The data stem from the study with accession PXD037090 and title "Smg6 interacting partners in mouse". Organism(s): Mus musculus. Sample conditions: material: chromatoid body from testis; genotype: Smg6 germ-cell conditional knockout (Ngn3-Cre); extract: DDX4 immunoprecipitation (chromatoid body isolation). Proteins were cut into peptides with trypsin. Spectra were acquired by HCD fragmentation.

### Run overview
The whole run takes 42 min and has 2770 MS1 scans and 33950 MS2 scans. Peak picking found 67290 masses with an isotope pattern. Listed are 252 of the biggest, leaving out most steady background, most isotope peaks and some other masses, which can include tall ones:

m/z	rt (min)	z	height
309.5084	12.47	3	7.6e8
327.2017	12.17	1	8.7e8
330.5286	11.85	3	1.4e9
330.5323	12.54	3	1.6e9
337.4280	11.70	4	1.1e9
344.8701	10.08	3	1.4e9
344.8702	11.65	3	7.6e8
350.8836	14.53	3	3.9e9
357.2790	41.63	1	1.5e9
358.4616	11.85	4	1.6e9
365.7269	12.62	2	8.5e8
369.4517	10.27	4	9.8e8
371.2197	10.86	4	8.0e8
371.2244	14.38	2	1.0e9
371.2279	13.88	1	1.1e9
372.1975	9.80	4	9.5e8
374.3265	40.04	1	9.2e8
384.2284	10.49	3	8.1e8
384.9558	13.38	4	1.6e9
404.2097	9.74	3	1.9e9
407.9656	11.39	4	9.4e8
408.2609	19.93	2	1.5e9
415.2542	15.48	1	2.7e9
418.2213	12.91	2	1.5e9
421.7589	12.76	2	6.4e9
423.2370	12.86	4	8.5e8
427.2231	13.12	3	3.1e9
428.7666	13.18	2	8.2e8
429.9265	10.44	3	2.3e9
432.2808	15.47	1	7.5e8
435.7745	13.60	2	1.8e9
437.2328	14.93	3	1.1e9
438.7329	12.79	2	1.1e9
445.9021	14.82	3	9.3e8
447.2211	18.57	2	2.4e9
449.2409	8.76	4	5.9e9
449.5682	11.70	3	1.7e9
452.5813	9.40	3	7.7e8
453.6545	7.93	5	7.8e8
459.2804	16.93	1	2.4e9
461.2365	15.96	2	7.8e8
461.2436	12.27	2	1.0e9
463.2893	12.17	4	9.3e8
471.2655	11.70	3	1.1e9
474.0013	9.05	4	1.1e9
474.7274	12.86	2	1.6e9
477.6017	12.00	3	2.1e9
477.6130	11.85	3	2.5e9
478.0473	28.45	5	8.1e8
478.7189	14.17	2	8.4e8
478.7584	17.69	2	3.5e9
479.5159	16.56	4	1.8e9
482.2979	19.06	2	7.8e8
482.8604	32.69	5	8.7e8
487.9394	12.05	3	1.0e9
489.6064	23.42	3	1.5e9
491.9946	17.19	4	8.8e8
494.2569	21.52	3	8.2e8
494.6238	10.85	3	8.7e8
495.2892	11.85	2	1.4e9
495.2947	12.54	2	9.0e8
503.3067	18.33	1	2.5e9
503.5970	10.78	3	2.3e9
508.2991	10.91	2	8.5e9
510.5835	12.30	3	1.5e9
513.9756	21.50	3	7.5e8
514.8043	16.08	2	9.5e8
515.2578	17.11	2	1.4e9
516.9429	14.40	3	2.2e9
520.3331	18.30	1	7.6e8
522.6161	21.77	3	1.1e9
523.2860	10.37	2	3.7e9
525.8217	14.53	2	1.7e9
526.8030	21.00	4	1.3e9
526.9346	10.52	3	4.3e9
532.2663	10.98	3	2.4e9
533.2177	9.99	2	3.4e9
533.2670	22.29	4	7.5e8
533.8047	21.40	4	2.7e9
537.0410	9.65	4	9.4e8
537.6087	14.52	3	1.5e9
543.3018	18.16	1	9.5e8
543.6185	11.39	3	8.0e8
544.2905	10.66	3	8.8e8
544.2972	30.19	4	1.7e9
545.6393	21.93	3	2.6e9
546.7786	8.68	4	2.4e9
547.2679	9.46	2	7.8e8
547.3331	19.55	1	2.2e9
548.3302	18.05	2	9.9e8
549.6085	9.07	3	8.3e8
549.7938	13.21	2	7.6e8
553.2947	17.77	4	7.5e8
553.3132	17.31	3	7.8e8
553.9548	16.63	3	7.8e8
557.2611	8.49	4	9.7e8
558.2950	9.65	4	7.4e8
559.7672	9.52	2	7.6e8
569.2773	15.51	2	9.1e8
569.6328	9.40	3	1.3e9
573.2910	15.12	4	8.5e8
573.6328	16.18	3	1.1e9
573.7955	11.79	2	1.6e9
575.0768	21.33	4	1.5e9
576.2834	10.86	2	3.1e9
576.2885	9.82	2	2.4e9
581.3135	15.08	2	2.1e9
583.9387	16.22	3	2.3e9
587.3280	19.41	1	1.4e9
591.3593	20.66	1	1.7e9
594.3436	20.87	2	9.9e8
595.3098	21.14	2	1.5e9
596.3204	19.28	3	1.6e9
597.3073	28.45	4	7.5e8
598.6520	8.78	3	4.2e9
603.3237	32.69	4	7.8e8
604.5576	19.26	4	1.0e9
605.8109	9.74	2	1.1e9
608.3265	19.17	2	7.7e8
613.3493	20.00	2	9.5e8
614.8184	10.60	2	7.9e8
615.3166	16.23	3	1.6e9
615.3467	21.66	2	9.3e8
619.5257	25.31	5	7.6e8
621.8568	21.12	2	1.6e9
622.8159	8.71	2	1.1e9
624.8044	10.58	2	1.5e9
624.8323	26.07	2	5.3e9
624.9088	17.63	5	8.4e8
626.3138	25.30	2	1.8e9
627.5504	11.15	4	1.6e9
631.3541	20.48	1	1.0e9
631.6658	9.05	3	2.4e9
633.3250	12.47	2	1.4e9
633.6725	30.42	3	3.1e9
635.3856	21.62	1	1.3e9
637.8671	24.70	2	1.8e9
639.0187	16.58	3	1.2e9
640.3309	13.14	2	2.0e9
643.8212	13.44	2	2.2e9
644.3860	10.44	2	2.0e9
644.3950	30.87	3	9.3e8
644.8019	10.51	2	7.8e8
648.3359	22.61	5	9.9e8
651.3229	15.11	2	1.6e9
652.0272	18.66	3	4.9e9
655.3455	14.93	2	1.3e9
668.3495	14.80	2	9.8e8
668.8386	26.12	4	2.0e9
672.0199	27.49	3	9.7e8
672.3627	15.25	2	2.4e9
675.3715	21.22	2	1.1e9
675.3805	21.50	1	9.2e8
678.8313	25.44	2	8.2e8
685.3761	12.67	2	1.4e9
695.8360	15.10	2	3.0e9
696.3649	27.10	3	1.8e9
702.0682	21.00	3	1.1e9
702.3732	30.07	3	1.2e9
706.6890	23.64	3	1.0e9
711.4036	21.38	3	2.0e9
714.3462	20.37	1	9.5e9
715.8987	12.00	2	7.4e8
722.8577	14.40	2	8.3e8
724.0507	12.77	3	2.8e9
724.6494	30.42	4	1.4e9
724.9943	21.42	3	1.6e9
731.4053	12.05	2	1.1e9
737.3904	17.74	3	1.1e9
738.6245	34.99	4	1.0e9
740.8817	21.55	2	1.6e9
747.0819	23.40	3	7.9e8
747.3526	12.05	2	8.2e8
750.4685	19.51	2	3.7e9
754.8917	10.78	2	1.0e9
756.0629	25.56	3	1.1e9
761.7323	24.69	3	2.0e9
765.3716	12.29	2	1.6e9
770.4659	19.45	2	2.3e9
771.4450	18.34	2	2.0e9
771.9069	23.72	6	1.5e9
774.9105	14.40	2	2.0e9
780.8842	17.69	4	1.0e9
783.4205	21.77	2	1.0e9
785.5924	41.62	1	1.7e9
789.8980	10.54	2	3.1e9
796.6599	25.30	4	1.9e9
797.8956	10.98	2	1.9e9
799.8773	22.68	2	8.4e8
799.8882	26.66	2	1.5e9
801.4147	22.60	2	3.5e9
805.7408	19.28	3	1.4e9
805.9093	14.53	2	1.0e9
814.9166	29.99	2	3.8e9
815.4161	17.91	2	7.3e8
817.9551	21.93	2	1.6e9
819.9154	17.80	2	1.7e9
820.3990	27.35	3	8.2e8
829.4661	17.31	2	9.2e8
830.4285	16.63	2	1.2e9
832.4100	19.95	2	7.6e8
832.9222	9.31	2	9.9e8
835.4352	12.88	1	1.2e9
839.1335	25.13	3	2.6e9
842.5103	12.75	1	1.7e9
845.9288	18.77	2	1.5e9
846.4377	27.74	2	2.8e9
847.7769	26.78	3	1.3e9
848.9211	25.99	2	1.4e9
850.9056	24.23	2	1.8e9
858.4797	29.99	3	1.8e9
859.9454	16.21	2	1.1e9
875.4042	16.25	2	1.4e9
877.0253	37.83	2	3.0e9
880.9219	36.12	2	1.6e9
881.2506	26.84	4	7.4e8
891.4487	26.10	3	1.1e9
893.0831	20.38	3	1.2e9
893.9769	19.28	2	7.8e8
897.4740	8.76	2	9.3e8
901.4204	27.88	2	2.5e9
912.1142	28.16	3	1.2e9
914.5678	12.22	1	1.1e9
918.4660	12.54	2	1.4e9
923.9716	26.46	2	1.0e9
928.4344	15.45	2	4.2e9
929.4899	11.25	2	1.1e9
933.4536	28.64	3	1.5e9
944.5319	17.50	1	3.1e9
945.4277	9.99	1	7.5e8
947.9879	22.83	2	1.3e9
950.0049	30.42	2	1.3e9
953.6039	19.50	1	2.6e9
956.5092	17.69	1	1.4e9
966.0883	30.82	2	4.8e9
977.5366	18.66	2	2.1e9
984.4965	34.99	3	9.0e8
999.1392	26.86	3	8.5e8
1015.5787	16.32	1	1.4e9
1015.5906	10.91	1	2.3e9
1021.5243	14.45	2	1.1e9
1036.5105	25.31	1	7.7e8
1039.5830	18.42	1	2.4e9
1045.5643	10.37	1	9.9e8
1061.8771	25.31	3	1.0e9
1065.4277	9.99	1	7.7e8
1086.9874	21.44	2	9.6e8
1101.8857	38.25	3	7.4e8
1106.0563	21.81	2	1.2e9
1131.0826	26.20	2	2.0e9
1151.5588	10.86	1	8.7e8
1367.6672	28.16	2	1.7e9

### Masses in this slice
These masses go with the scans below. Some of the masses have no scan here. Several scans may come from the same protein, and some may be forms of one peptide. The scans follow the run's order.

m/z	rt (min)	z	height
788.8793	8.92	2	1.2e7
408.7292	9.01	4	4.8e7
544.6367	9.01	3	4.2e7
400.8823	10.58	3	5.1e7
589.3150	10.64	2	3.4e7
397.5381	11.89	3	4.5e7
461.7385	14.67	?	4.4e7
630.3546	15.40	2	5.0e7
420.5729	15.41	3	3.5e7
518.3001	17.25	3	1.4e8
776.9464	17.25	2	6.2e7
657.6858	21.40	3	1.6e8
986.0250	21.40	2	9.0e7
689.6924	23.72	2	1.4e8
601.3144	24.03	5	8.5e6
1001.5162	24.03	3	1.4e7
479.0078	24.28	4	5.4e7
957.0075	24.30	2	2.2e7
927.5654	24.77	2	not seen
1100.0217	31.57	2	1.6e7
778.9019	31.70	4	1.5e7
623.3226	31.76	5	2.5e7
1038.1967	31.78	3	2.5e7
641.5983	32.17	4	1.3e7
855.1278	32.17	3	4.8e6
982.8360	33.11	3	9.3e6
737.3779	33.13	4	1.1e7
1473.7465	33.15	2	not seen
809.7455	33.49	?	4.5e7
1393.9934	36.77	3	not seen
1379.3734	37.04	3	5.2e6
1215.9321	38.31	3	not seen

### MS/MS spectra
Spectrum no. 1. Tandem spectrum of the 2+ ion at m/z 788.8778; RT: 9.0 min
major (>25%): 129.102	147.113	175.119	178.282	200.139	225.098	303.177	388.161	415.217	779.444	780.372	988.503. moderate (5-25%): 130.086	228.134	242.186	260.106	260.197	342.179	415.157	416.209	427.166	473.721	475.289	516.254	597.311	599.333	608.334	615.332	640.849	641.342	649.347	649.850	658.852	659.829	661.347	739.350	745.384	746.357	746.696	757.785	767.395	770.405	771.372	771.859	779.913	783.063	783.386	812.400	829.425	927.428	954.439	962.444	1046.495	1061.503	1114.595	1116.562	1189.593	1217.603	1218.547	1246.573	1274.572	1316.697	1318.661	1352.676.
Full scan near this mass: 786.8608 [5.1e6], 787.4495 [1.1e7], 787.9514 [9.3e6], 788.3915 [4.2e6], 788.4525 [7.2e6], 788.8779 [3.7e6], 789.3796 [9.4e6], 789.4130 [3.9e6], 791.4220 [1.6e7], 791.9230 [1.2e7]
Best candidate: NINYQDGPRSEQR
Probability correct: 90%
Protein: Ubiquitin-associated domain-containing protein 2 (Ubac2, Q8R1K1)
Explained peaks:
- 175.119: y1
- 200.139: a2
- 228.134: b2
- 303.177: y2
- 342.179: b3
- 415.217: y7(2+)
- 812.400: y7-NH3
- 829.425: y7
- 927.428: y8-NH3
- 1218.547: y10-NH3
- 1246.573: a11
- 1274.572: b11
Probably mixed in: SHYKVGENADSQIK/2 at m/z 788.39, with y1 147.113, b2 225.098, y2 260.197, b3 388.161, y4 475.289, b4 516.254, y6 661.347

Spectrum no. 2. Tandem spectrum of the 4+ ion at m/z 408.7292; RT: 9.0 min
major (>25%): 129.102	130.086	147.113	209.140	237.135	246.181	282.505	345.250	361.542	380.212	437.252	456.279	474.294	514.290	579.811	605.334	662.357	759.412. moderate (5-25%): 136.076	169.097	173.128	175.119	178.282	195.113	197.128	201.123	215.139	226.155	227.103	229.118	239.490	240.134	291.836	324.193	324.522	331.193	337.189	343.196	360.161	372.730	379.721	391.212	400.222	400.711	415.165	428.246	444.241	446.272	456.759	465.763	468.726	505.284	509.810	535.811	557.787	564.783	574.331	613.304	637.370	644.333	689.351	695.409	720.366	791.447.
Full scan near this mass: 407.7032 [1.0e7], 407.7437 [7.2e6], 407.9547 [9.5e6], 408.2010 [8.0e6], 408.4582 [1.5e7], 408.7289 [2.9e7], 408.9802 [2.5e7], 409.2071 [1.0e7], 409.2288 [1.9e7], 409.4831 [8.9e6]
Best candidate: HVGKKPPEPGMEVVK
Probability correct: 99%
Protein: Phosphoribosylformylglycinamidine synthase (Pfas, Q5SUR0)
Explained peaks:
- 129.102: y1-H2O
- 130.086: y1-NH3
- 147.113: y1
- 173.128: y3(2+)
- 195.113: int PP
- 201.123: int EV-CO
- 209.140: a2
- 226.155: int KP
- 227.103: int PE
- 229.118: int EV
- 237.135: b2
- 246.181: y2
- 291.836: b8(3+)
- 324.193: b9(3+)
- 343.196: b10(3+)
- 345.250: y3
- 360.161: int MEV
- 372.730: b7(2+)
- 380.212: y7(2+)
- 415.165: int EPGM
- 428.246: b8-H2O(2+)
- 437.252: b8(2+)
- 456.279: y4-H2O
- 474.294: y4
- 505.284: b10-H2O(2+)
- 514.290: b10(2+)
- 579.811: b11(2+)
- 605.334: y5
- 613.304: int PGMEVV
- 644.333: b12(2+)
- 662.357: y6
- 759.412: y7

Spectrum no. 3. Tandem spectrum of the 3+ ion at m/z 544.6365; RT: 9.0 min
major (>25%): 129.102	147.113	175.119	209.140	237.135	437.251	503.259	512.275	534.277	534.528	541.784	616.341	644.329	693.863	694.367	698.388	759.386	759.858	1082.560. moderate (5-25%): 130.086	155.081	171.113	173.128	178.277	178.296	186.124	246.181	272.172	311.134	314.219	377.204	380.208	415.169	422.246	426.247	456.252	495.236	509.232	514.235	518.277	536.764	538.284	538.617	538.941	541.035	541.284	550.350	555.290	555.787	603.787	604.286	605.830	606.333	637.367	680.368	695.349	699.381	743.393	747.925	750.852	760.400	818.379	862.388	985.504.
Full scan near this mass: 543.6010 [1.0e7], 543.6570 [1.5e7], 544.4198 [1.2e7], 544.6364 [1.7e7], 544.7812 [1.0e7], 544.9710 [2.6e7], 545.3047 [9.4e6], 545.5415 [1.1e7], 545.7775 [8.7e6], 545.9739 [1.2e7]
Same neutral mass as scan 2, at another charge and at about the same time. Recurring here: scan 2's b2, b8(2+), b12(2+), y1, y2, y3(2+) and y7(2+).
Best candidate: HVGKKPPEPGMEVVK
Probability correct: 99%
Protein: Phosphoribosylformylglycinamidine synthase (Pfas, Q5SUR0)
Explained peaks:
- 129.102: y1-H2O
- 130.086: y1-NH3
- 147.113: y1
- 173.128: y3(2+)
- 209.140: a2
- 237.135: b2
- 246.181: y2
- 314.219: int GKK
- 380.208: y7(2+)
- 422.246: b4
- 437.251: b8(2+)
- 514.235: int PGMEV
- 541.784: y10(2+)
- 550.350: b5
- 605.830: y11(2+)
- 606.333: y11(2+)+i
- 644.329: b12(2+)
- 693.863: b13(2+)
- 694.367: b13(2+)+i
- 698.388: y13(2+)
- 743.393: b14(2+)
- 747.925: y14(2+)
- 985.504: y9
- 1082.560: y10

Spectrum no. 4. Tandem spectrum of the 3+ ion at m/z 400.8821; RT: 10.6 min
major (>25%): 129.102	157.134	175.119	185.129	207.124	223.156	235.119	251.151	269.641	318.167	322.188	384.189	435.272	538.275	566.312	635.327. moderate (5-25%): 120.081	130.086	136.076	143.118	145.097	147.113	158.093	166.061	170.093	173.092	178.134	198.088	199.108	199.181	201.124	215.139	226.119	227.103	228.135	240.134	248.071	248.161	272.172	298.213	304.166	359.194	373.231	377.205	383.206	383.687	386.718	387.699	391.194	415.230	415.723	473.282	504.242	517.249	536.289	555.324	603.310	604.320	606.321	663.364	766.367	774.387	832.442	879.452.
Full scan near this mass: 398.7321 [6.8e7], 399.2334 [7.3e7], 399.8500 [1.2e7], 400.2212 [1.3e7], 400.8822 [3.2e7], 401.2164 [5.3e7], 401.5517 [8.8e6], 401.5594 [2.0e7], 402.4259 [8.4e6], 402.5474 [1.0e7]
Best candidate: HLALMPHPER
Probability correct: 99%
Protein: Phosphoribosylformylglycinamidine synthase (Pfas, Q5SUR0)
Explained peaks:
- 157.134: int LA-CO
- 158.093: y1-NH3
- 175.119: y1
- 185.129: int LA
- 199.108: int PE-CO
- 207.124: int PH-CO
- 223.156: a2
- 227.103: int PE
- 235.119: int PH
- 251.151: b2
- 269.641: y4(2+)
- 298.213: int LAL
- 304.166: y2
- 318.167: y5(2+)
- 322.188: b3
- 383.206: y3-H2O
- 383.687: y6(2+)
- 384.189: y3-NH3
- 435.272: b4
- 538.275: y4
- 566.312: b5
- 635.327: y5
- 663.364: b6
- 766.367: y6
- 879.452: y7

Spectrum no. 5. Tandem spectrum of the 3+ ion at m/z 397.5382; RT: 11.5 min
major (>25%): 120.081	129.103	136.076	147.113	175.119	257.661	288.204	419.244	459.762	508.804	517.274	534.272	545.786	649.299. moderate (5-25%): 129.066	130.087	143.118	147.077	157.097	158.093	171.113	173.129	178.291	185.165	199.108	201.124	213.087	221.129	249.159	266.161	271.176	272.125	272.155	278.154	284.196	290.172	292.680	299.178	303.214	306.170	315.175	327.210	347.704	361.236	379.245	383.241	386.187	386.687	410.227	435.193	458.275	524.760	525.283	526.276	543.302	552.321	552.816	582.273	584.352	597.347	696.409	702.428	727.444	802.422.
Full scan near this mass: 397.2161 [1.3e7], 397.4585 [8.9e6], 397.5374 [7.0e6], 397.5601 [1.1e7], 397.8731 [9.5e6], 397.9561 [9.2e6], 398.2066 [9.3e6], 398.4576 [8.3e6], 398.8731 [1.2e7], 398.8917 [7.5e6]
Best candidate: HKLYDDMIR
Probability correct: 99%
Protein: Intraflagellar transport protein 172 homolog (Ift172, Q6VH22)
Explained peaks:
- 136.076: Y immonium
- 158.093: y1-NH3
- 175.119: y1
- 266.161: b2
- 271.176: y2-NH3
- 288.204: y2
- 361.236: b3-H2O
- 379.245: b3
- 386.687: b6(2+)
- 419.244: y3
- 525.283: b4-NH3
- 534.272: y4
- 649.299: y5

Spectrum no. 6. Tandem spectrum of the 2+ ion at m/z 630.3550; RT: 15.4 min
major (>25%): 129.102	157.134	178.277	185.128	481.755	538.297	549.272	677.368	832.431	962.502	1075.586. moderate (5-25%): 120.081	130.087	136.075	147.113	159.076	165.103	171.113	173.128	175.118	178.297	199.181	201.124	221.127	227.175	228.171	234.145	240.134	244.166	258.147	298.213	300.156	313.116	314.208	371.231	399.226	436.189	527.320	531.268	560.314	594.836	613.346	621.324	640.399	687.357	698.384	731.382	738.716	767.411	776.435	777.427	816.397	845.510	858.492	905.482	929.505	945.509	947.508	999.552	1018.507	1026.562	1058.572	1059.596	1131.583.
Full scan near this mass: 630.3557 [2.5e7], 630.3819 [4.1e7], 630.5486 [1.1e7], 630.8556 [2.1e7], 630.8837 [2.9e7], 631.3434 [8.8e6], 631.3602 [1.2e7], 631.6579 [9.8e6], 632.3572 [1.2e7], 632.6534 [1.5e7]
Best candidate: AILGEVKLC[+57.0215]EK
Probability correct: 99%
Protein: Elongation factor 1-gamma (Eef1g, Q9D8N0)
Explained peaks:
- 129.102: y1-H2O
- 130.087: y1-NH3
- 147.113: y1
- 157.134: a2
- 171.113: int LG
- 185.128: b2
- 199.181: int IL-CO
- 227.175: int IL
- 228.171: int VK
- 258.147: y2-H2O
- 298.213: b3
- 300.156: int LGE
- 399.226: int LGEV
- 436.189: y3
- 481.755: y8(2+)
- 531.268: y4-H2O
- 538.297: y9(2+)
- 549.272: y4
- 594.836: y10(2+)
- 677.368: y5
- 776.435: y6
- 905.482: y7
- 962.502: y8
- 1075.586: y9

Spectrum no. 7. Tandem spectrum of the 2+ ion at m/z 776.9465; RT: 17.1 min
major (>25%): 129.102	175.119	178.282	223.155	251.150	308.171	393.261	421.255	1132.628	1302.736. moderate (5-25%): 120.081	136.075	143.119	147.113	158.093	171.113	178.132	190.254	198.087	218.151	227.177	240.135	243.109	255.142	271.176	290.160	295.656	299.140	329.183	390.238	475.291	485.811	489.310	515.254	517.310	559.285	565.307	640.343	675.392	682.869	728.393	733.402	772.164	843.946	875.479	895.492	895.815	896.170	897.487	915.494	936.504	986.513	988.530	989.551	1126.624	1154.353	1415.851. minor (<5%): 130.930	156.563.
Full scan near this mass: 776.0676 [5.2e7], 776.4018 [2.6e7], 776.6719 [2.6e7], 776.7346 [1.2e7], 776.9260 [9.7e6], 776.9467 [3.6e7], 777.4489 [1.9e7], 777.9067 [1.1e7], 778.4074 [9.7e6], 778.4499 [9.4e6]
Best candidate: HLGLPVFNTVKEAK
Probability correct: 99%
Protein: Succinate--CoA ligase [ADP/GDP-forming] subunit alpha, mitochondrial (Suclg1, Q9WUM5)
Explained peaks:
- 120.081: F immonium
- 129.102: y1-H2O
- 143.119: int LG-CO
- 147.113: y1
- 171.113: int LG
- 218.151: y2
- 223.155: a2
- 251.150: b2
- 290.160: b3-H2O
- 308.171: b3
- 329.183: y3-H2O
- 393.261: a4
- 421.255: b4
- 475.291: y4
- 559.285: int PVFNT
- 675.392: y6
- 936.504: y8
- 1132.628: y10
- 1302.736: y12
- 1415.851: y13

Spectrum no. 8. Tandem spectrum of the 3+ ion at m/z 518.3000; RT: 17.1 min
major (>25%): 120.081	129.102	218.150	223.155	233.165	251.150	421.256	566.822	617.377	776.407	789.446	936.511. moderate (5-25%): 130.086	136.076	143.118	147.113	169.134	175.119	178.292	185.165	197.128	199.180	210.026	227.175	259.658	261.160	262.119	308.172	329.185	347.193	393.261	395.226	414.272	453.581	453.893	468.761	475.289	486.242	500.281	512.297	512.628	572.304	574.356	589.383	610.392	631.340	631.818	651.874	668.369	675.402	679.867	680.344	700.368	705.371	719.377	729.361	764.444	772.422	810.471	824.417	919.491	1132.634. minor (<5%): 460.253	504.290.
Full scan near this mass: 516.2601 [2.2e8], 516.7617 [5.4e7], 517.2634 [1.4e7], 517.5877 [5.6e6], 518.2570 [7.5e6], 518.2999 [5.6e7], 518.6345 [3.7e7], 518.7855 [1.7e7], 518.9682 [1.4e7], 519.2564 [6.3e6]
Same neutral mass as scan 7, in a different charge state and at about the same time. The peaks in common include scan 7's b3, b4, y1, y2, y4, y6, y8 and y10.
Best candidate: HLGLPVFNTVKEAK
Probability correct: 99%
Protein: Succinate--CoA ligase [ADP/GDP-forming] subunit alpha, mitochondrial (Suclg1, Q9WUM5)
Explained peaks:
- 120.081: F immonium
- 129.102: y1-H2O
- 130.086: y1-NH3
- 147.113: y1
- 169.134: int PV-CO
- 197.128: int PV
- 218.150: y2
- 223.155: a2
- 251.150: b2
- 259.658: b5(2+)
- 262.119: int FN
- 308.172: b3
- 329.185: y3-H2O
- 347.193: y3
- 393.261: a4
- 395.226: y7(2+)
- 421.256: b4
- 460.253: y8-NH3(2+)
- 468.761: y8(2+)
- 475.289: y4
- 512.297: prec-H2O(3+)
- 512.628: prec-NH3(3+)
- 566.822: y10(2+)
- 574.356: y5
- 589.383: a6
- 617.377: b6
- 651.874: y12(2+)
- 668.369: b12(2+)
- 675.402: y6
- 764.444: b7
- 772.422: y7-NH3
- 789.446: y7
- 919.491: y8-NH3
- 936.511: y8
- 1132.634: y10

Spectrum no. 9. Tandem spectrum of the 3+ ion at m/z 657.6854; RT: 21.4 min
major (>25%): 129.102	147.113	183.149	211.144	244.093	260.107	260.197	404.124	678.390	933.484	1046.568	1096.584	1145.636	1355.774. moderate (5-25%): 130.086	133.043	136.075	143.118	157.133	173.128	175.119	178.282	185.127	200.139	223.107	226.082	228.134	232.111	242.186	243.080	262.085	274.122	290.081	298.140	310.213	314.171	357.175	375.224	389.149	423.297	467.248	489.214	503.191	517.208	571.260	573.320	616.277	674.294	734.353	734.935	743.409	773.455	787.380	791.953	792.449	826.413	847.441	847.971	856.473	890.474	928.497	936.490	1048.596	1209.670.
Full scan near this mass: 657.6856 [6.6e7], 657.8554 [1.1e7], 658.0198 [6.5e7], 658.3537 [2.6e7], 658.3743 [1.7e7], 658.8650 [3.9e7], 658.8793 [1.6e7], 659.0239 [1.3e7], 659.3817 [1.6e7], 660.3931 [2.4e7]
Best candidate: VC[+57.0215]ENIPIVLC[+57.0215]GNKVDIK
Probability correct: 99%
Protein: GTP-binding nuclear protein Ran (Ran, P62827)
Explained peaks:
- 129.102: y1-H2O
- 130.086: y1-NH3
- 133.043: C(cam) immonium
- 147.113: y1
- 183.149: int IP-CO
- 200.139: int NI-CO
- 211.144: int IP
- 226.082: int EN-H2O
- 228.134: int NI
- 232.111: a2
- 242.186: y2-H2O
- 244.093: int EN
- 260.107: b2
- 260.197: y2
- 262.085: int C[+57.0215]E-CO
- 274.122: int LC[+57.0215]
- 290.081: int C[+57.0215]E
- 310.213: int PIV
- 357.175: int ENI
- 375.224: y3
- 389.149: b3
- 404.124: int C[+57.0215]EN
- 423.297: int IPIV
- 467.248: y8(2+)
- 503.191: b4
- 517.208: int C[+57.0215]ENI
- 573.320: y10(2+)
- 616.277: b5
- 678.390: y12(2+)
- 734.935: y13(2+)
- 773.455: y7
- 791.953: y14(2+)
- 792.449: y14(2+)+i
- 826.413: b7
- 856.473: y15(2+)
- 933.484: y8
- 936.490: y16(2+)
- 1046.568: y9
- 1145.636: y10
- 1355.774: y12

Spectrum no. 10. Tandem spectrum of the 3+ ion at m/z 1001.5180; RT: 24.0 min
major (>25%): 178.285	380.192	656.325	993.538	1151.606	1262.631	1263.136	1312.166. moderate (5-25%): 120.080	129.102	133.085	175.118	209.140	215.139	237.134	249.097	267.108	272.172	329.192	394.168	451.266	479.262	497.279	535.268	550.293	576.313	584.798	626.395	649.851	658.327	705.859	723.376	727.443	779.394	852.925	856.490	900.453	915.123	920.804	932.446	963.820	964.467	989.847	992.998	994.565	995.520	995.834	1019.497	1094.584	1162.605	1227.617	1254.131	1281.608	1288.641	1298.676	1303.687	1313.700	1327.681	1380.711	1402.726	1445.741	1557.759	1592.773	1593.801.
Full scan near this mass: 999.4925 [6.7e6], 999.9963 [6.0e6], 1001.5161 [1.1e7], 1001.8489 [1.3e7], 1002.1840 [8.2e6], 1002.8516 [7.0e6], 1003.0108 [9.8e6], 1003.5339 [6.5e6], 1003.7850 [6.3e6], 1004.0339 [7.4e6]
Best candidate: IEHVAEANRYQVFFFGTHETALLGPR
Probability correct: 99%
Protein: HDGF like 1 (Hdgfl1, Q2VPR5)
Explained peaks:
- 120.080: F immonium
- 175.118: y1
- 209.140: int HV-CO
- 215.139: a2
- 237.134: int HV
- 249.097: int EH-H2O
- 267.108: int EH
- 272.172: y2
- 329.192: y3
- 380.192: b3
- 451.266: a4
- 479.262: b4
- 497.279: y9(2+)
- 550.293: b5
- 576.313: y11(2+)
- 626.395: y6
- 649.851: y12(2+)
- 656.325: b11(2+)
- 705.859: b12(2+)
- 723.376: y13(2+)
- 727.443: y7
- 779.394: b13(2+)
- 852.925: b14(2+)
- 856.490: y8
- 920.804: y24(3+)
- 963.820: y25(3+)
- 993.538: y9
- 995.520: prec-H2O(3+)
- 995.834: prec-NH3(3+)
- 1094.584: y10
- 1151.606: y11
- 1162.605: y20(2+)
- 1254.131: y22-NH3(2+)
- 1262.631: y22(2+)
- 1263.136: y22(2+)+i
- 1298.676: y12
- 1303.687: y23-NH3(2+)
- 1312.166: y23(2+)
- 1380.711: y24(2+)
- 1445.741: y13
- 1557.759: b13

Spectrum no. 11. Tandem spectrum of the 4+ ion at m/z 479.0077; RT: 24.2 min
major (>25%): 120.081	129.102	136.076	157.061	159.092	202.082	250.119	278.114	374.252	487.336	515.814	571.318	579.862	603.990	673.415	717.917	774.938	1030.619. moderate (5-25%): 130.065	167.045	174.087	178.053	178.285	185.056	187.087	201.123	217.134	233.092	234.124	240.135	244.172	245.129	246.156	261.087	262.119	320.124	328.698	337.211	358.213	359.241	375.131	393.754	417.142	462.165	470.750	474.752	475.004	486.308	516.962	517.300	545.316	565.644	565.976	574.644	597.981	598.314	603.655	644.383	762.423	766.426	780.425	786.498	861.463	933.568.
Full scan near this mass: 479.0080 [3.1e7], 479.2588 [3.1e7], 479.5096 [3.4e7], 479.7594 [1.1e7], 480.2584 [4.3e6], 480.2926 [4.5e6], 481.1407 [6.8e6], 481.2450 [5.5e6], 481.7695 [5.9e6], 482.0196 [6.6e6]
Best candidate: SNYNFEKPFLWLARK
Probability correct: 99%
Protein: GTP-binding nuclear protein Ran (Ran, P62827)
Explained peaks:
- 120.081: F immonium
- 129.102: y1-H2O
- 136.076: Y immonium
- 159.092: W immonium
- 174.087: a2
- 185.056: b2-NH3
- 202.082: b2
- 217.134: int PF-CO
- 234.124: int NF-CO
- 244.172: y4(2+)
- 245.129: int PF
- 250.119: int NY-CO
- 262.119: int NF
- 278.114: int NY
- 328.698: y5-NH3(2+)
- 337.211: y5(2+)
- 358.213: int PFL
- 374.252: y3
- 393.754: y6(2+)
- 462.165: b4-NH3
- 474.752: prec-NH3(4+)
- 475.004: prec-NH3(4+)+i
- 486.308: int KPFL
- 487.336: y4
- 515.814: y8(2+)
- 516.962: y12(3+)
- 517.300: y12(3+)+i
- 571.318: y13(3+)
- 579.862: y9(2+)
- 644.383: y10(2+)
- 673.415: y5
- 717.917: y11(2+)
- 766.426: y12-NH3(2+)
- 774.938: y12(2+)
- 786.498: y6
- 933.568: y7
- 1030.619: y8

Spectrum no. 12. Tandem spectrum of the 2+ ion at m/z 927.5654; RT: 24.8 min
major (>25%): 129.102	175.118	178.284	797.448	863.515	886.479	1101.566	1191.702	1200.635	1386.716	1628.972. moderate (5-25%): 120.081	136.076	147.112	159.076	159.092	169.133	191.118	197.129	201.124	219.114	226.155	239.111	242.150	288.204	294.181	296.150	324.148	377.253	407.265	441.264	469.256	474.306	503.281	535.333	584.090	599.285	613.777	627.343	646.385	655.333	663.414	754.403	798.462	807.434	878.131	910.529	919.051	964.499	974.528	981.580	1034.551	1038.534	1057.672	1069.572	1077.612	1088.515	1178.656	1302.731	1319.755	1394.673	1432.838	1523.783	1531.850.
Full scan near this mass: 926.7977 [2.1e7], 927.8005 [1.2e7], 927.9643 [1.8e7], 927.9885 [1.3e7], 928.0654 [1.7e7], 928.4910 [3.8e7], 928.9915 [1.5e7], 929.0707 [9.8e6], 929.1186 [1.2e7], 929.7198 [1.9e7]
Best candidate: KPPVLQPLALPPELSVR
Probability correct: 99%
Protein: Phosphoribosylformylglycinamidine synthase (Pfas, Q5SUR0)
Explained peaks:
- 175.118: y1
- 226.155: b2
- 294.181: int PPV
- 407.265: int PPVL
- 474.306: y4
- 646.385: b6-NH3
- 663.414: b6
- 797.448: y7
- 863.515: y16(2+)
- 910.529: y8
- 919.051: prec-NH3(2+)
- 981.580: y9
- 1057.672: b10
- 1077.612: y10-NH3
- 1191.702: y11
- 1302.731: y12-NH3
- 1319.755: y12
- 1432.838: y13
- 1628.972: y15
Probably mixed in: AFIHWVSQPLVC[+57.0215]EIR/2 at m/z 927.99, with b2 219.114, y2 288.204, b4 469.256, b5 655.333, b6 754.403, y7 886.479, y9 1101.566, y10 1200.635, y11 1386.716

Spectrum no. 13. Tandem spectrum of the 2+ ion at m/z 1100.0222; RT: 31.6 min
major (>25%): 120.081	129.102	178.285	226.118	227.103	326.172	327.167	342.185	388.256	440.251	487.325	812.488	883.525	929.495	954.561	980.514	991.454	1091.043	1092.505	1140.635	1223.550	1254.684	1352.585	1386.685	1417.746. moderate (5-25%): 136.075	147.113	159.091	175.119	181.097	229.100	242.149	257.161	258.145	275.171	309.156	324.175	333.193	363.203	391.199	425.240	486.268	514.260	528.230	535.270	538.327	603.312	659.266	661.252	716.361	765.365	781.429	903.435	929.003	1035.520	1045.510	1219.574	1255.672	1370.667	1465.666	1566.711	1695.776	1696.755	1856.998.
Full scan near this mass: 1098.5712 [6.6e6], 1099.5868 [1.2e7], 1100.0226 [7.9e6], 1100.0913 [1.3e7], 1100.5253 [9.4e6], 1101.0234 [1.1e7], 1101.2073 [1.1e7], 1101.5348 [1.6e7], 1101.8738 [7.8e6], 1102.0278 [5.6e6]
Best candidate: ATAFLETLEMTPETEAMWK
Probability correct: 99%
Protein: Intraflagellar transport protein 172 homolog (Ift172, Q6VH22)
Explained peaks:
- 120.081: F immonium
- 129.102: y1-H2O
- 147.113: y1
- 159.091: W immonium
- 226.118: b3-H2O
- 333.193: y2
- 363.203: a4
- 391.199: b4
- 486.268: b5-H2O
- 528.230: int PETEA
- 535.270: y4
- 659.266: int PETEAM
- 716.361: b7-H2O
- 765.365: y6
- 991.454: y8
- 1092.505: y9
- 1223.550: y10
- 1352.585: y11
- 1465.666: y12
- 1566.711: y13
- 1695.776: y14
Probably mixed in: MPLPTQLYNWAAPEVVLQK/2 at m/z 1099.59, with b2 229.100, y2 275.171, b3 342.185, y3 388.256, y4 487.325, b7 781.429, y7 812.488, y8 883.525, y9 954.561, y10 1140.635, y11 1254.684, b12 1386.685, y12 1417.746, y16 1856.998

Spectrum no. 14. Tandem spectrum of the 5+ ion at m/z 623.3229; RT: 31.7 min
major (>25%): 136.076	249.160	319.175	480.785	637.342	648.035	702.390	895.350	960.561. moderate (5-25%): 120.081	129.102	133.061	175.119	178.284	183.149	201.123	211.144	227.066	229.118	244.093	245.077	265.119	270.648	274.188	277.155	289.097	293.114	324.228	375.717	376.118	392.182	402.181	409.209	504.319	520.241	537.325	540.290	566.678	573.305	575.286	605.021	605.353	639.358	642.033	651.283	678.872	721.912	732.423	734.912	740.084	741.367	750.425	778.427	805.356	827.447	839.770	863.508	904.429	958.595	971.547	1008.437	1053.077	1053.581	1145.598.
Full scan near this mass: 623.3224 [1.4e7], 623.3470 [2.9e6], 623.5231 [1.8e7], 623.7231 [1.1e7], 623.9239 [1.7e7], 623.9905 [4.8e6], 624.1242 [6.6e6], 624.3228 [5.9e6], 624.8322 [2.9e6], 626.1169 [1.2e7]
Best candidate: YLDQMEDLYEDFHIVKLPLLPHEVR
Probability correct: 99%
Protein: ATPase GET3 (Get3, O54984)
Explained peaks:
- 120.081: F immonium
- 136.076: Y immonium
- 175.119: y1
- 183.149: int LP-CO
- 201.123: int LD-CO
- 211.144: int LP
- 227.066: int ED-H2O
- 229.118: int LD
- 244.093: int DQ
- 245.077: int ED
- 249.160: a2
- 265.119: int YE-CO
- 270.648: y4(2+)
- 274.188: y2
- 277.155: b2
- 293.114: int YE
- 319.175: y5(2+)
- 324.228: int LPL
- 375.717: y6(2+)
- 376.118: int MED
- 392.182: b3
- 480.785: y8(2+)
- 520.241: b4
- 537.325: y9(2+)
- 540.290: y4
- 566.678: y14(3+)
- 605.021: y15(3+)
- 605.353: y15(3+)+i
- 637.342: y5
- 648.035: y16(3+)
- 651.283: b5
- 702.390: y17(3+)
- 740.084: y18(3+)
- 750.425: y6
- 778.427: y19(3+)
- 863.508: y7
- 895.350: b7
- 960.561: y8
- 971.547: y16(2+)
- 1008.437: b8
- 1053.077: y17(2+)
- 1053.581: y17(2+)+i

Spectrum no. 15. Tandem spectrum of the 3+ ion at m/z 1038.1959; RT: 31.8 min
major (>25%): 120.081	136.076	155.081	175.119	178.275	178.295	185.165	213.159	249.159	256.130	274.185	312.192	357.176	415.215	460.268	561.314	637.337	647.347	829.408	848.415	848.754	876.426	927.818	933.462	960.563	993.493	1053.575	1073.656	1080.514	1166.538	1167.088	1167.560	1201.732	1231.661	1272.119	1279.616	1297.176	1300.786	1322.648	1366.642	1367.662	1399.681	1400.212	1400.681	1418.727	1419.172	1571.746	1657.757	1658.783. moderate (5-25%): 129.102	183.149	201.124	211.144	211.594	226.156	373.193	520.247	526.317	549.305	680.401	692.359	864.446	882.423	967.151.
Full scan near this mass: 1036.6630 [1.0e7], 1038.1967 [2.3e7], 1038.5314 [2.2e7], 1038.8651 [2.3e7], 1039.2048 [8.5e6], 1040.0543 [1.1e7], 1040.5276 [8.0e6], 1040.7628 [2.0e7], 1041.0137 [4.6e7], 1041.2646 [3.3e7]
The same neutral mass as scan 14, in a different charge state and at about the same time. The peaks in common include that scan's b4, y1, y2, y5 and y8.
Best candidate: YLDQMEDLYEDFHIVKLPLLPHEVR
Probability correct: 90%
Protein: ATPase GET3 (Get3, O54984)
Explained peaks:
- 120.081: F immonium
- 136.076: Y immonium
- 175.119: y1
- 249.159: a2
- 274.185: y2
- 357.176: int LDQ
- 520.247: b4
- 637.337: y5
- 960.563: y8
- 1073.656: y9
- 1201.732: y10
- 1231.661: y20(2+)
- 1297.176: y21(2+)
- 1300.786: y11
- 1418.727: y23(2+)

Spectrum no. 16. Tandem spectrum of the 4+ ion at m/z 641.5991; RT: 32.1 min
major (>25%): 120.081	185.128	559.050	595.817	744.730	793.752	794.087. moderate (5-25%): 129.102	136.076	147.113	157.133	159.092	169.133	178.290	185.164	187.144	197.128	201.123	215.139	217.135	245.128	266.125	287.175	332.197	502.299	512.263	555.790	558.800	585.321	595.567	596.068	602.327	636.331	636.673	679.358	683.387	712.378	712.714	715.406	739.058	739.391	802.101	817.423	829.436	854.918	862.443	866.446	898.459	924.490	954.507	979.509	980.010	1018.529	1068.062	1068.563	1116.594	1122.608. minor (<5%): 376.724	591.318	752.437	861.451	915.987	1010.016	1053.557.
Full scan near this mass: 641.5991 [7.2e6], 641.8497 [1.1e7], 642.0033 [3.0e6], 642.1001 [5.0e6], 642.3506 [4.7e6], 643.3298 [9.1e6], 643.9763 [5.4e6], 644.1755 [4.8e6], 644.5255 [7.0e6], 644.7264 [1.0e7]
Best candidate: LAFPVEVVRLEEAWGDHLVQQK
Probability correct: 99%
Protein: Intraflagellar transport protein 172 homolog (Ift172, Q6VH22)
Explained peaks:
- 120.081: F immonium
- 129.102: y1-H2O
- 147.113: y1
- 157.133: a2
- 159.092: W immonium
- 169.133: int PV-CO
- 185.128: b2
- 197.128: int PV
- 217.135: int FP-CO
- 245.128: int FP
- 332.197: b3
- 376.724: y6(2+)
- 502.299: y4
- 555.790: y9(2+)
- 558.800: y19(4+)
- 559.050: y19(4+)+i
- 595.567: y20(4+)
- 595.817: y20(4+)+i
- 596.068: y20(4+)+2i
- 679.358: y17(3+)
- 712.378: y18(3+)
- 712.714: y18(3+)+i
- 744.730: y19(3+)
- 752.437: y6
- 793.752: y20(3+)
- 794.087: y20(3+)+i
- 817.423: y21(3+)
- 924.490: y8
- 1010.016: y17-NH3(2+)
- 1018.529: y17(2+)
- 1068.062: y18(2+)
- 1068.563: y18(2+)+i
- 1116.594: y19(2+)

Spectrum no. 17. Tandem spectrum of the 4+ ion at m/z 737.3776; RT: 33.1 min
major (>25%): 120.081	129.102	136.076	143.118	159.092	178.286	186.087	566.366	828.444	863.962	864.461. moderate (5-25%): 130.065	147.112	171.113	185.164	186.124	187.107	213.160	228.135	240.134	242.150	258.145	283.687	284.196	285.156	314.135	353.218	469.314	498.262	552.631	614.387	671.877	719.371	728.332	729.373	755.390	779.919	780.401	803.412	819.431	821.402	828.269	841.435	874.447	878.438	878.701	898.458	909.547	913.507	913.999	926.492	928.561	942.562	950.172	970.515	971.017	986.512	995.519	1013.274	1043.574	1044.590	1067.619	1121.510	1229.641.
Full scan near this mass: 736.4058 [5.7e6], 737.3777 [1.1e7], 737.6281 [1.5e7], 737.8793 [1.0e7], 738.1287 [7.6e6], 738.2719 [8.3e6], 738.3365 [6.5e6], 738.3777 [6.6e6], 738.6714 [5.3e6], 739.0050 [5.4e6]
Best candidate: GILQYDMWNVAPTDLWDWKPLKEK
Probability correct: 99%
Protein: Ribonucleoside-diphosphate reductase large subunit (Rrm1, P07742)
Explained peaks:
- 129.102: y1-H2O
- 136.076: Y immonium
- 143.118: a2
- 147.112: y1
- 159.092: W immonium
- 171.113: b2
- 242.150: int LQ
- 258.145: y2-H2O
- 284.196: b3
- 285.156: int NVA
- 314.135: int PTD
- 552.631: y13(3+)
- 614.387: y5
- 671.877: y10(2+)
- 779.919: y12(2+)
- 819.431: y13-H2O(2+)
- 828.444: y13(2+)
- 863.962: y14(2+)
- 864.461: y14(2+)+i
- 913.507: y15(2+)
- 928.561: y7
- 970.515: y16(2+)
- 971.017: y16(2+)+i
- 1043.574: y8
- 1121.510: b9

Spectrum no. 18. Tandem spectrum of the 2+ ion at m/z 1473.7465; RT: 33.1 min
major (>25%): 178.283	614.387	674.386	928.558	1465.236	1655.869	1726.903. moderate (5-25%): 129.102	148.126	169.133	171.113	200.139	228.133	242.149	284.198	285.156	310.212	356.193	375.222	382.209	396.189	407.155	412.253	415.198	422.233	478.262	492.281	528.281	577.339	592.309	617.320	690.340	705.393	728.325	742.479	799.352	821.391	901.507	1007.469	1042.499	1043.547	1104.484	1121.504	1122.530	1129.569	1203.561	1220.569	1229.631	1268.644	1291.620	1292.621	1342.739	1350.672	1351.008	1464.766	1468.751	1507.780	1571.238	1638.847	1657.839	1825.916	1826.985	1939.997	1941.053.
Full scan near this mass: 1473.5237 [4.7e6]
The same neutral mass as scan 17, in a different charge state and at about the same time. The peaks in common include that scan's b2, b3, b9, y5 and y7.
Best candidate: GILQYDMWNVAPTDLWDWKPLKEK
Probability correct: 99%
Protein: Ribonucleoside-diphosphate reductase large subunit (Rrm1, P07742)
Explained peaks:
- 129.102: y1-H2O
- 171.113: b2
- 242.149: int LQ
- 284.198: b3
- 285.156: int NVA
- 382.209: int NVAP
- 407.155: int QYD
- 412.253: b4
- 415.198: int DLW
- 614.387: y5
- 690.340: b6
- 728.325: int PTDLWD
- 742.479: y6
- 821.391: b7
- 928.558: y7
- 1007.469: b8
- 1104.484: b9-NH3
- 1121.504: b9
- 1203.561: b10-NH3
- 1220.569: b10
- 1291.620: b11
- 1292.621: b11+i
- 1342.739: y10
- 1464.766: prec-H2O(2+)
- 1465.236: prec-NH3(2+)
- 1638.847: y13-NH3
- 1655.869: y13
- 1726.903: y14
- 1939.997: y16

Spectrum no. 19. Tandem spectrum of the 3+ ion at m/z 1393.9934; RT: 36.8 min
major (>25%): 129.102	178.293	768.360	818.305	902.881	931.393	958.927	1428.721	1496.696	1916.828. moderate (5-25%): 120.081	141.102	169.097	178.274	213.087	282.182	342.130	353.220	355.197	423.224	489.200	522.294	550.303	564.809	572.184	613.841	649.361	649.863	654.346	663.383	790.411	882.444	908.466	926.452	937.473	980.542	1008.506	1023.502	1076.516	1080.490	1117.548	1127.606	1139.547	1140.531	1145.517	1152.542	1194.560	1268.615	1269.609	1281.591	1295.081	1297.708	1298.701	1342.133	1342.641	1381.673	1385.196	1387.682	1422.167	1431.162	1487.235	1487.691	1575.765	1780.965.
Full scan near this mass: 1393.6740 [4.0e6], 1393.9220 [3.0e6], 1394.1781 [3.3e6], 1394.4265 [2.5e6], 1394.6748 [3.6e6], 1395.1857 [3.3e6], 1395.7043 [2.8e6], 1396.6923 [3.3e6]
Best candidate: VKGYDNLFAMEIDPSLGVAELPDEFFEEDNMLSMGKK picked at isotope +1
Probability correct: 90%
Protein: ATPase GET3 (Get3, O54984)
Explained peaks:
- 120.081: F immonium
- 129.102: y1-H2O
- 342.130: int PDE
- 355.197: int PSLG
- 489.200: int MEID
- 550.303: y5
- 663.383: y6
- 790.411: b7
- 908.466: y8
- 937.473: b8
- 958.927: y16(2+)
- 1008.506: b9
- 1023.502: y9
- 1139.547: b10
- 1152.542: y10
- 1268.615: b11
- 1269.609: b11+i
- 1281.591: y11
- 1342.133: y24(2+)
- 1342.641: y24(2+)+i
- 1381.673: b12
- 1387.682: prec-H2O(3+)
- 1496.696: b13
- 1575.765: b14-H2O
- 1916.828: y16

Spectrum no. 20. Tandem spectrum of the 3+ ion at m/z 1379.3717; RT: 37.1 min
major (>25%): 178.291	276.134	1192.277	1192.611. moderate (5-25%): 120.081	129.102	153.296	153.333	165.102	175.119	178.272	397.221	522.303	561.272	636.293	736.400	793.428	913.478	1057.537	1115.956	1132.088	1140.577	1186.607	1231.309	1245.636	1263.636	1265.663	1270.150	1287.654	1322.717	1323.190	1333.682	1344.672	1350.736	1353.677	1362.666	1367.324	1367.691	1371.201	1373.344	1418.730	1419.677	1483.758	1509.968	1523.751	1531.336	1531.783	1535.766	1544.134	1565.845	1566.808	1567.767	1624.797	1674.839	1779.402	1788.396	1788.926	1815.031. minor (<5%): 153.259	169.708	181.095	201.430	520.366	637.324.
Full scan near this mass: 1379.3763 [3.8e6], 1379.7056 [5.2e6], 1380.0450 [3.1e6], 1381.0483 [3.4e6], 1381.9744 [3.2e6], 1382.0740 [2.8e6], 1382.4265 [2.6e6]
Best candidate: FQLGDPTLNALEIWGAEYQESNALLLRPSDRDFLSR picked at isotope +1
Probability correct: 90%
Protein: Phosphoribosylformylglycinamidine synthase (Pfas, Q5SUR0)
Explained peaks:
- 120.081: F immonium
- 175.119: y1
- 276.134: b2
- 397.221: y6(2+)
- 522.303: y4
- 561.272: b5
- 637.324: y5
- 793.428: y6
- 1057.537: b10
- 1132.088: y19-NH3(2+)
- 1140.577: y19(2+)
- 1353.677: y23-NH3(2+)
- 1373.344: prec-NH3(3+)
- 1418.730: y24(2+)
- 1566.808: y27-NH3(2+)
- 1779.402: y31-NH3(2+)

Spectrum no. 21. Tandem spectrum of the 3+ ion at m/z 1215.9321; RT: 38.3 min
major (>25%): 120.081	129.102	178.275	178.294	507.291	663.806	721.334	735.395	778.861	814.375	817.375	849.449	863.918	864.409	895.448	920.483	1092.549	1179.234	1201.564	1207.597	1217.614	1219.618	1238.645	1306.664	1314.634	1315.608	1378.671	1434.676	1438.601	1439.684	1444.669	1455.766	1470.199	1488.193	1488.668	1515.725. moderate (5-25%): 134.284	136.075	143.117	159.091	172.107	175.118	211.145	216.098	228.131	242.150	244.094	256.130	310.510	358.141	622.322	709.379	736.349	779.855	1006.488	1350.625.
Best candidate: LPGEGAALADAC[+57.0215]EAMVAVMAALGVAVDGGKDSLSMAAR
Probability correct: 60%
Protein: Phosphoribosylformylglycinamidine synthase (Pfas, Q5SUR0), if the peptide is right
Explained peaks:
- 175.118: y1
- 211.145: b2
- 709.379: b8
- 735.395: y7
- 895.448: b10
- 1092.549: y11
- 1207.597: y12
- 1306.664: y13

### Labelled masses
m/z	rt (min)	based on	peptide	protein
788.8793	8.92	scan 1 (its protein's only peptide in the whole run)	NINYQDGPRSEQR	Ubac2 (rests on one peptide)
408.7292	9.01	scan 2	HVGKKPPEPGMEVVK	Pfas
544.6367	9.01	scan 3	HVGKKPPEPGMEVVK	Pfas
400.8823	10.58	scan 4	HLALMPHPER	Pfas
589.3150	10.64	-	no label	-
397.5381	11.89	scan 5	HKLYDDMIR	Ift172
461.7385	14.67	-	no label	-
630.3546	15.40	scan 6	AILGEVKLC[+57.0215]EK	Eef1g
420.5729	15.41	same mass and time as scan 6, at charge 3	AILGEVKLC[+57.0215]EK	Eef1g
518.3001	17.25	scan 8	HLGLPVFNTVKEAK	Suclg1
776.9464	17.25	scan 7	HLGLPVFNTVKEAK	Suclg1
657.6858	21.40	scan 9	VC[+57.0215]ENIPIVLC[+57.0215]GNKVDIK	Ran
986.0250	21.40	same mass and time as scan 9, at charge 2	VC[+57.0215]ENIPIVLC[+57.0215]GNKVDIK	Ran
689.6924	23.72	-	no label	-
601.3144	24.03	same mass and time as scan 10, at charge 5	IEHVAEANRYQVFFFGTHETALLGPR	Hdgfl1
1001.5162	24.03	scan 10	IEHVAEANRYQVFFFGTHETALLGPR	Hdgfl1
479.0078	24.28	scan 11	SNYNFEKPFLWLARK	Ran
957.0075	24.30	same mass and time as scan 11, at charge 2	SNYNFEKPFLWLARK	Ran
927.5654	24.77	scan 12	KPPVLQPLALPPELSVR	Pfas
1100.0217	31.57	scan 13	ATAFLETLEMTPETEAMWK	Ift172
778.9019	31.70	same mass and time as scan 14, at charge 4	YLDQMEDLYEDFHIVKLPLLPHEVR	Get3
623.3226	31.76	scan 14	YLDQMEDLYEDFHIVKLPLLPHEVR	Get3
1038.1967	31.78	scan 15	YLDQMEDLYEDFHIVKLPLLPHEVR	Get3
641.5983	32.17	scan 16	LAFPVEVVRLEEAWGDHLVQQK	Ift172
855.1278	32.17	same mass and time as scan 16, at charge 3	LAFPVEVVRLEEAWGDHLVQQK	Ift172
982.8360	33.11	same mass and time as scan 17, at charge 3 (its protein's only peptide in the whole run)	GILQYDMWNVAPTDLWDWKPLKEK	Rrm1 (rests on one peptide)
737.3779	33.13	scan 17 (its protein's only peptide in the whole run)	GILQYDMWNVAPTDLWDWKPLKEK	Rrm1 (rests on one peptide)
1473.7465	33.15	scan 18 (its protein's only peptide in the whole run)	GILQYDMWNVAPTDLWDWKPLKEK	Rrm1 (rests on one peptide)
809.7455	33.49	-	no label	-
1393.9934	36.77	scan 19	VKGYDNLFAMEIDPSLGVAELPDEFFEEDNMLSMGKK picked at isotope +1	Get3
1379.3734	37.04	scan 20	FQLGDPTLNALEIWGAEYQESNALLLRPSDRDFLSR picked at isotope +1	Pfas
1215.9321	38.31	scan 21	LPGEGAALADAC[+57.0215]EAMVAVMAALGVAVDGGKDSLSMAAR (uncertain)	Pfas, if the peptide is right

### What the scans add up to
- Scans 2, 3, 4, 12 and 20: 4 peptides of Phosphoribosylformylglycinamidine synthase (Pfas, Q5SUR0). These scans cover residues 437-451, 542-577, 645-661 and 1290-1299 of its 1337 residues. Scan 21 may belong here too.
- Scans 5, 13 and 16: 3 peptides of Intraflagellar transport protein 172 homolog (Ift172, Q6VH22). These scans cover residues 611-629, 847-868 and 1010-1018 of its 1749 residues.
- Scans 9 and 11: 2 peptides of GTP-binding nuclear protein Ran (Ran, P62827). These scans cover residues 111-127 and 153-167 of its 216 residues.
- Scans 14, 15 and 19: 2 peptides of ATPase GET3 (Get3, O54984). These scans cover residues 94-130 and 302-326 of its 348 residues.